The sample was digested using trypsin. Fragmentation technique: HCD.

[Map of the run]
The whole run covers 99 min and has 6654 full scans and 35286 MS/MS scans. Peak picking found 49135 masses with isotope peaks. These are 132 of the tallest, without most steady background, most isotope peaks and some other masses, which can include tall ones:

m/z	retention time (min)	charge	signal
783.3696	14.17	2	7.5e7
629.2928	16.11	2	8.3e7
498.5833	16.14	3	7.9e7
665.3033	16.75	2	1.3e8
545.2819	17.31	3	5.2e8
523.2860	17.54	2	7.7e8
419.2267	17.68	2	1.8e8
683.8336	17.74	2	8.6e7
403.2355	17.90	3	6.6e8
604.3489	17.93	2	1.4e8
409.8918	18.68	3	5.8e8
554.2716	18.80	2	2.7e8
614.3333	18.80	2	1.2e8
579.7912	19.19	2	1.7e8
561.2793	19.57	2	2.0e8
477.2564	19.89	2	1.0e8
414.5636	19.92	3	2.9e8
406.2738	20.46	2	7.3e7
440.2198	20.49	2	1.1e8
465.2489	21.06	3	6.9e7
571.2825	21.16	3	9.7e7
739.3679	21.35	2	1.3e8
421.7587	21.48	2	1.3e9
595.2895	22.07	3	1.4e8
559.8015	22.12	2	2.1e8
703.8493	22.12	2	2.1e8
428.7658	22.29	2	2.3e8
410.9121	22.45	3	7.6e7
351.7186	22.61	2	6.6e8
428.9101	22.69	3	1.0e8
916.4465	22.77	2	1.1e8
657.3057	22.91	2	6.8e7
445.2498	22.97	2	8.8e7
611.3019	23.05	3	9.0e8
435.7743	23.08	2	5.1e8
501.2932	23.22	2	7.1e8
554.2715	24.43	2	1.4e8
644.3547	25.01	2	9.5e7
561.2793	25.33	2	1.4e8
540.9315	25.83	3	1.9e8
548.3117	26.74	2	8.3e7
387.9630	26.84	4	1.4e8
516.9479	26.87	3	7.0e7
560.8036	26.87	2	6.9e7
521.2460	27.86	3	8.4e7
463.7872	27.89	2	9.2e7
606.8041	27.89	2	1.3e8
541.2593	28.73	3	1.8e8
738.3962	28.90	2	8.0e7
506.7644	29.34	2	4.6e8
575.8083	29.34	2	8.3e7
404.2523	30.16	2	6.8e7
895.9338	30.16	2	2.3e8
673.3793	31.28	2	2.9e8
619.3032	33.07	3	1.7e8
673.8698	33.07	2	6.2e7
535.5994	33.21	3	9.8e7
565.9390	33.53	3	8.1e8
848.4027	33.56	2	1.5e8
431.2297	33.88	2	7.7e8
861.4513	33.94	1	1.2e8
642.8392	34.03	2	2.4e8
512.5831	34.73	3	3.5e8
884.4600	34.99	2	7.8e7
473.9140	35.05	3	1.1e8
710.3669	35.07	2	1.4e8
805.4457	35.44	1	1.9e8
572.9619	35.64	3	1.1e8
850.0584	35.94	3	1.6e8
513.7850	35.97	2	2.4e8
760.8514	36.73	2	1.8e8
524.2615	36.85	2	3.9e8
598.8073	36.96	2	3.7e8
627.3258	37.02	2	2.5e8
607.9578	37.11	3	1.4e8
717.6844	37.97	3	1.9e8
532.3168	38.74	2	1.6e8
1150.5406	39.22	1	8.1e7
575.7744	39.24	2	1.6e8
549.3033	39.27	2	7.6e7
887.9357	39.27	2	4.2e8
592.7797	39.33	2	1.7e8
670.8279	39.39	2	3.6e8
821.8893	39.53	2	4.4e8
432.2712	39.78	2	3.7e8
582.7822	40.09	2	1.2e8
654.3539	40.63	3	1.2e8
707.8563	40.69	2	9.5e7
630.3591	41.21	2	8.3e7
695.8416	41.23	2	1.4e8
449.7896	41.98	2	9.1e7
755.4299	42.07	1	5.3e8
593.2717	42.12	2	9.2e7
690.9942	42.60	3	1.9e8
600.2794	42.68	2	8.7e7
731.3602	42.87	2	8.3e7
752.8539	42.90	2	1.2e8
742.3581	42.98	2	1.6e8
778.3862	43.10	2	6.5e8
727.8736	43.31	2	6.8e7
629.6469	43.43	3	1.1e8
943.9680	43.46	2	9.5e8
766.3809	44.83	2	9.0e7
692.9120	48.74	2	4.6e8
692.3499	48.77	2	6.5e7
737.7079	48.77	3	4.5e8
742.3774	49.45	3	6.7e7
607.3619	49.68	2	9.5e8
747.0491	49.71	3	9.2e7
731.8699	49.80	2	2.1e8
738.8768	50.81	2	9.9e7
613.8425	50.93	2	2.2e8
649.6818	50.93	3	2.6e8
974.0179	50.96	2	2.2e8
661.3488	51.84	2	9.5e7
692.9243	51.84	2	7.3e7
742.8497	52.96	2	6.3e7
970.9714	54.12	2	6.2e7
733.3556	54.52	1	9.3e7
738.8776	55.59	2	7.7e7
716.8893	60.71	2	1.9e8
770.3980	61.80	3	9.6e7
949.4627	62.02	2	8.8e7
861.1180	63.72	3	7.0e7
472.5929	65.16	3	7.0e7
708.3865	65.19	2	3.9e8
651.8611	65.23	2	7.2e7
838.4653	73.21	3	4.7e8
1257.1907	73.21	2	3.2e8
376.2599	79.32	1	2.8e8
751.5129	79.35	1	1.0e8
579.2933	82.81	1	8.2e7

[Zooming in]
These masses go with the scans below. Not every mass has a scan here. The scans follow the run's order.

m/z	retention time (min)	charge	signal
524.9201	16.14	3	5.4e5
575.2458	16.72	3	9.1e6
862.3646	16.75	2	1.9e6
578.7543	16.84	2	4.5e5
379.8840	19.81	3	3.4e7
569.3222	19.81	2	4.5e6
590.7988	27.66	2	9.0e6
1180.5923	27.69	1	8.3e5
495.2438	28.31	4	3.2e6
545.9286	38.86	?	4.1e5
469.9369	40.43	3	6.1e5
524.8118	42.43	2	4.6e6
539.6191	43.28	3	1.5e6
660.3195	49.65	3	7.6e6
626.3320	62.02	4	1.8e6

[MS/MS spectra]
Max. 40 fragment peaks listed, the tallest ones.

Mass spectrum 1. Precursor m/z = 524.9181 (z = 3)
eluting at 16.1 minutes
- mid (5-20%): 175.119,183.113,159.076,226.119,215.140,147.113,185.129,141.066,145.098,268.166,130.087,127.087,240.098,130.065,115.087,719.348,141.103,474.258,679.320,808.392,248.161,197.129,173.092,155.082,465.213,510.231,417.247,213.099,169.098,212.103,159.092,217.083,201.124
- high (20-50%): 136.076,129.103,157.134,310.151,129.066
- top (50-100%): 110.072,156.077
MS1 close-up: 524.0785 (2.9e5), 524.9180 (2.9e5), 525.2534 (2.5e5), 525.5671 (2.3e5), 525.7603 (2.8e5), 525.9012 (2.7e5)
Rank 1: ALTAPDTSHPNGTPGH
Reliability: 80%
Matched peaks: 156.08 y1, 213.10 y2, 310.15 y3, 679.32 y7, 185.13 b2, 268.17 b3-H2O, 157.13 a2, 110.07 imm H

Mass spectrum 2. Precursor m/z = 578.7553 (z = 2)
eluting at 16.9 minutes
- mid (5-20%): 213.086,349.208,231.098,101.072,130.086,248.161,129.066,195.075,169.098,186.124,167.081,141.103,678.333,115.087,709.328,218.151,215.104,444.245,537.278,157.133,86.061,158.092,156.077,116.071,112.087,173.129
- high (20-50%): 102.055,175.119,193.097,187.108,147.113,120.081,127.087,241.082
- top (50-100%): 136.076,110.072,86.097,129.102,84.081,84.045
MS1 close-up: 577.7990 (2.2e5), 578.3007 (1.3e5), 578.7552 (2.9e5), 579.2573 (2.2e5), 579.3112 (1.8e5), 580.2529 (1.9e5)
Rank 1: EEGYDDVTTK
Reliability: 80%
Matched peaks: 147.11 y1, 248.16 y2, 349.21 y3, 678.33 y6, 129.10 y1-H2O, 130.09 y1-NH3, 241.08 b2-H2O, 102.06 a1, 231.10 a2, 84.05 imm E-H2O, 84.08 imm K-NH3, 136.08 imm Y

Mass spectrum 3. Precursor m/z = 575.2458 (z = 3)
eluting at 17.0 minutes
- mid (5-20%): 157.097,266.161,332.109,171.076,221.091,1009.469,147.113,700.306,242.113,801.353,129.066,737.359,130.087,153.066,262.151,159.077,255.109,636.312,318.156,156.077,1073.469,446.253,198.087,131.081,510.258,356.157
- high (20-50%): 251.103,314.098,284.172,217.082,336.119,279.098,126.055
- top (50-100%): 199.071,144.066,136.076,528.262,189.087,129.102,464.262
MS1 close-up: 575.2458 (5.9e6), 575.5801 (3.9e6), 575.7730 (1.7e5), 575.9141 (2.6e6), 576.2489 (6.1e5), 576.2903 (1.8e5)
Rank 1: DTDYGVGGGTTGDPM[Oxidation]HK
Reliability: 98%
Matched peaks: 147.11 y1, 284.17 y2, 528.26 y4, 700.31 y6, 801.35 y7, 1073.47 y11, 217.08 b2, 332.11 b3, 129.10 y1-H2O, 130.09 y1-NH3, 266.16 y2-H2O, 464.26 y4-CH4SO, 636.31 y6-CH4SO, 737.36 y7-CH4SO, 1009.47 y11-CH4SO, 199.07 b2-H2O, 314.10 b3-H2O, 189.09 a2, 131.08 int. GT-CO, 157.10 int. GV, 159.08 int. GT, 221.09 int. YG, 251.10 int. DY-CO, 279.10 int. DY, 336.12 int. DYG, 136.08 imm Y

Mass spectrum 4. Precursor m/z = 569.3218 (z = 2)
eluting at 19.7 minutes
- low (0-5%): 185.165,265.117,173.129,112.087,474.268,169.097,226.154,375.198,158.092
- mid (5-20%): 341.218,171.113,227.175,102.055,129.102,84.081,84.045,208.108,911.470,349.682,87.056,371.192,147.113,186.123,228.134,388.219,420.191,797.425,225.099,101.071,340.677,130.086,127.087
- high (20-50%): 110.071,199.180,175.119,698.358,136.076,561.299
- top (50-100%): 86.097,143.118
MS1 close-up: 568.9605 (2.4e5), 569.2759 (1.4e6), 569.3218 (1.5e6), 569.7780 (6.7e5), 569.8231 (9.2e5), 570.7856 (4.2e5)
Rank 1: LLNVHSVAER
Reliability: 99%
Matched peaks: 175.12 y1, 375.20 y3, 474.27 y4, 561.30 y5, 698.36 y6, 349.68 y6++, 797.43 y7, 911.47 y8, 227.18 b2, 341.22 b3, 158.09 y1-NH3, 340.68 y6-H2O++, 199.18 a2, 143.12 int. VA-CO, 171.11 int. VA, 225.10 int. HS, 228.13 int. LN, 84.05 imm E-H2O, 86.10 imm L/I, 87.06 imm N, 102.06 imm E, 110.07 imm H, 112.09 imm R-NH3

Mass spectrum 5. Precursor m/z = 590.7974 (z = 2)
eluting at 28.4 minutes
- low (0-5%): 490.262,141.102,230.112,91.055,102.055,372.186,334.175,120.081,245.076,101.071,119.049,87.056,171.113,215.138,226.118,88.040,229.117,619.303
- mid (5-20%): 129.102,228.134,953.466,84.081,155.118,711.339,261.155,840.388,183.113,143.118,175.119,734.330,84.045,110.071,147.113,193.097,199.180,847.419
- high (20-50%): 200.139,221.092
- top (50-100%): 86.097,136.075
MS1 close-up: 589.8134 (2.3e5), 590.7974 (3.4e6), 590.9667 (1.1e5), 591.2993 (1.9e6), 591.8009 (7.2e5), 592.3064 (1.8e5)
Rank 1: YGLLDETQNK
Reliability: 90%
Matched peaks: 147.11 y1, 261.16 y2, 490.26 y4, 619.30 y5, 734.33 y6, 847.42 y7, 221.09 b2, 334.18 b3, 129.10 y1-H2O, 372.19 y3-NH3, 193.10 a2, 143.12 int. GL-CO, 171.11 int. GL, 229.12 int. LD, 230.11 int. TQ, 245.08 int. DE, 84.05 imm E-H2O, 84.08 imm K-NH3, 86.10 imm L/I, 87.06 imm N, 88.04 imm D, 101.07 imm Q, 102.06 imm E, 136.08 imm Y

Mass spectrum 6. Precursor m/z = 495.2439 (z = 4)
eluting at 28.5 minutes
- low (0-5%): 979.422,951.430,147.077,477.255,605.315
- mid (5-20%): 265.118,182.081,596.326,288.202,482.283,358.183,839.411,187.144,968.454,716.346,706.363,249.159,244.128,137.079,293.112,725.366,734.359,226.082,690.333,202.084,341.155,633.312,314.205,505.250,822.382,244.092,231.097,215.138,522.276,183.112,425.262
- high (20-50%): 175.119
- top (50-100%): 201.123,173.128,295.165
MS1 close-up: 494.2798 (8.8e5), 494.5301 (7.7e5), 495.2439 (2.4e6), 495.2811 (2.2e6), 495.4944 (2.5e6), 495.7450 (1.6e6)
Rank 1: SNRFQTLYENENGHIR
Reliability: 99%
Matched peaks: 175.12 y1, 288.20 y2, 425.26 y3, 482.28 y4, 596.33 y5, 725.37 y6, 839.41 y7, 968.45 y8, 202.08 b2, 358.18 b3, 505.25 b4, 633.31 b5, 734.36 b6, 822.38 y7-NH3, 951.43 y8-NH3, 341.16 b3-NH3, 716.35 b6-H2O, 477.26 a4, 605.32 a5, 706.36 a6

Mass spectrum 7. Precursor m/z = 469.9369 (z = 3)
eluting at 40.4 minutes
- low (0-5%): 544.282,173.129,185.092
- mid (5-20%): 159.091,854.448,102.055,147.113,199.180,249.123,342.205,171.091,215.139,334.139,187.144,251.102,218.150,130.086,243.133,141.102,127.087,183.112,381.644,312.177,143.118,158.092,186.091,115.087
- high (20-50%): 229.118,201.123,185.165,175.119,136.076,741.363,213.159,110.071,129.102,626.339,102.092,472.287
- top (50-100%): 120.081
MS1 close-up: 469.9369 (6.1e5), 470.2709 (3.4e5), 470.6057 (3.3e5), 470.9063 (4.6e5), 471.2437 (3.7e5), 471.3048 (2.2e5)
Rank 1: VEIVILN[Deamidated]GSGIHR
Reliability: 99%
Matched peaks: 175.12 y1, 312.18 y2, 626.34 y6, 741.36 y7, 854.45 y8, 229.12 b2, 342.21 b3, 158.09 y1-NH3, 201.12 a2, 102.06 imm E, 110.07 imm H

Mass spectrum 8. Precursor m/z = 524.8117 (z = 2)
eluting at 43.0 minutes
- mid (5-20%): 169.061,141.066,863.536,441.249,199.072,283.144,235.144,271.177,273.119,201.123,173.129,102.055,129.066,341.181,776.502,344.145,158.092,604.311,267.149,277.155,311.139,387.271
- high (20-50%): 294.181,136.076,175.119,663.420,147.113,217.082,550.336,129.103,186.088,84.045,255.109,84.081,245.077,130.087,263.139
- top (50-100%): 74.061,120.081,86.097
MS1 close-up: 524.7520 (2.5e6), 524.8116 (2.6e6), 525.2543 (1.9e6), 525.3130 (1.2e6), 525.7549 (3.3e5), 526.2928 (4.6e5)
Rank 1: ANSLLYVIR
Reliability: 99%
Matched peaks: 175.12 y1, 387.27 y3, 550.34 y4, 663.42 y5, 776.50 y6, 863.54 y7, 186.09 b2, 273.12 b3, 271.18 y2-NH3, 169.06 b2-NH3, 255.11 b3-H2O, 158.09 a2, 86.10 imm L/I, 136.08 imm Y

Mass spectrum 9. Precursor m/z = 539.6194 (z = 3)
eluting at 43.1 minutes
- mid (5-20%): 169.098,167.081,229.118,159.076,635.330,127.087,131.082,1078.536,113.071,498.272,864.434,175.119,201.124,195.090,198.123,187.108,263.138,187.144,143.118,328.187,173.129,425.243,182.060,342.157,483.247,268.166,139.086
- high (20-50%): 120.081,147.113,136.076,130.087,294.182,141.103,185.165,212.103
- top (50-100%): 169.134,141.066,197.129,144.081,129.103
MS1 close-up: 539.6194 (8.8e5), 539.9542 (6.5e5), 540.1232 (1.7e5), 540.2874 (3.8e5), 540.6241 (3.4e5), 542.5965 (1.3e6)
Rank 1: GTAPVIDVTQHGFFK
Reliability: 99%
Matched peaks: 147.11 y1, 294.18 y2, 498.27 y4, 635.33 y5, 864.43 y7, 1078.54 y9, 159.08 b2, 129.10 y1-H2O, 130.09 y1-NH3, 141.07 b2-H2O, 212.10 b3-H2O, 131.08 a2, 268.17 int. APV, 328.19 int. VID, 342.16 int. HGF, 425.24 int. PVID, 120.08 imm F

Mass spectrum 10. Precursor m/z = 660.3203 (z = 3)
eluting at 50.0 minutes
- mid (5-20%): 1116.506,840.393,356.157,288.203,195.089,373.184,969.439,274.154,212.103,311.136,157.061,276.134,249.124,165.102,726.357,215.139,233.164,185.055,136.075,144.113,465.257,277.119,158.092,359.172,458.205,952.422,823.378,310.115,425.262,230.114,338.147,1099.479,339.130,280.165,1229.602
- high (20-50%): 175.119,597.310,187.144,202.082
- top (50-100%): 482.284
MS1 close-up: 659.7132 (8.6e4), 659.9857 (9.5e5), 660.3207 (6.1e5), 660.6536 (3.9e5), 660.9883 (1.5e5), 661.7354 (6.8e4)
Against scan 6, this peptide measures about 0.99 Da heavier. Shared peaks include that scan's b2, y1, y2, y3 and y4. Shifted by that mass: scan 6's y5 to 597.31, y6 to 726.36, y7 to 840.39, y8 to 969.44.
Rank 1: SNRFQTLYENEN[Deamidated]GHIR
Reliability: 99%
Matched peaks: 175.12 y1, 288.20 y2, 425.26 y3, 482.28 y4, 597.31 y5, 726.36 y6, 840.39 y7, 969.44 y8, 202.08 b2, 158.09 y1-NH3, 465.26 y4-NH3, 185.06 b2-NH3, 359.17 b6-NH3++, 187.14 int. TL-CO, 195.09 int. GH, 212.10 int. QT-H2O, 215.14 int. TL, 230.11 int. QT, 276.13 int. FQ, 310.12 int. N[Deamidated]GH, 136.08 imm Y

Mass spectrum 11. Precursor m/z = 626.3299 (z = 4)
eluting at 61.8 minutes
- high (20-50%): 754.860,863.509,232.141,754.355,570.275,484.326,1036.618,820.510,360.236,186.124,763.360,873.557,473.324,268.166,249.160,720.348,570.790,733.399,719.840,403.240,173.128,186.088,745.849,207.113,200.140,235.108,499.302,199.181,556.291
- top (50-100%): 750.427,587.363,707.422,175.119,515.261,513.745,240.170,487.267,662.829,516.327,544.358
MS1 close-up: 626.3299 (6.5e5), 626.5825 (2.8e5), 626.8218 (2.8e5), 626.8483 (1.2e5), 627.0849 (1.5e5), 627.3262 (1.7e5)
Rank 1: ANAFLSPHHYDSEAILFNIKGR via the M+2 peak
Reliability: 80%
Matched peaks: 175.12 y1, 232.14 y2, 360.24 y3, 473.32 y4, 587.36 y5, 516.33 y9++, 186.09 b2

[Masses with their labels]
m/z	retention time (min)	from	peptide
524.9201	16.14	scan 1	ALTAPDTSHPNGTPGH (uncertain)
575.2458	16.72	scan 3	DTDYGVGGGTTGDPM[Oxidation]HK
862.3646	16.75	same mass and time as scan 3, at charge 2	DTDYGVGGGTTGDPM[Oxidation]HK
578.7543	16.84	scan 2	EEGYDDVTTK (uncertain)
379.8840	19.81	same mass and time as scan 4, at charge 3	LLNVHSVAER
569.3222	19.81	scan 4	LLNVHSVAER
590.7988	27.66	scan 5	YGLLDETQNK
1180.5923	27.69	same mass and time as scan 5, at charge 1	YGLLDETQNK
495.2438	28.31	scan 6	SNRFQTLYENENGHIR
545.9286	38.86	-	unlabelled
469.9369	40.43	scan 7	VEIVILN[Deamidated]GSGIHR
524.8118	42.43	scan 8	ANSLLYVIR
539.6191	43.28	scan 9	GTAPVIDVTQHGFFK
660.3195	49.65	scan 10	SNRFQTLYENEN[Deamidated]GHIR
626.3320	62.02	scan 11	ANAFLSPHHYDSEAILFNIKGR via the M+2 peak (uncertain)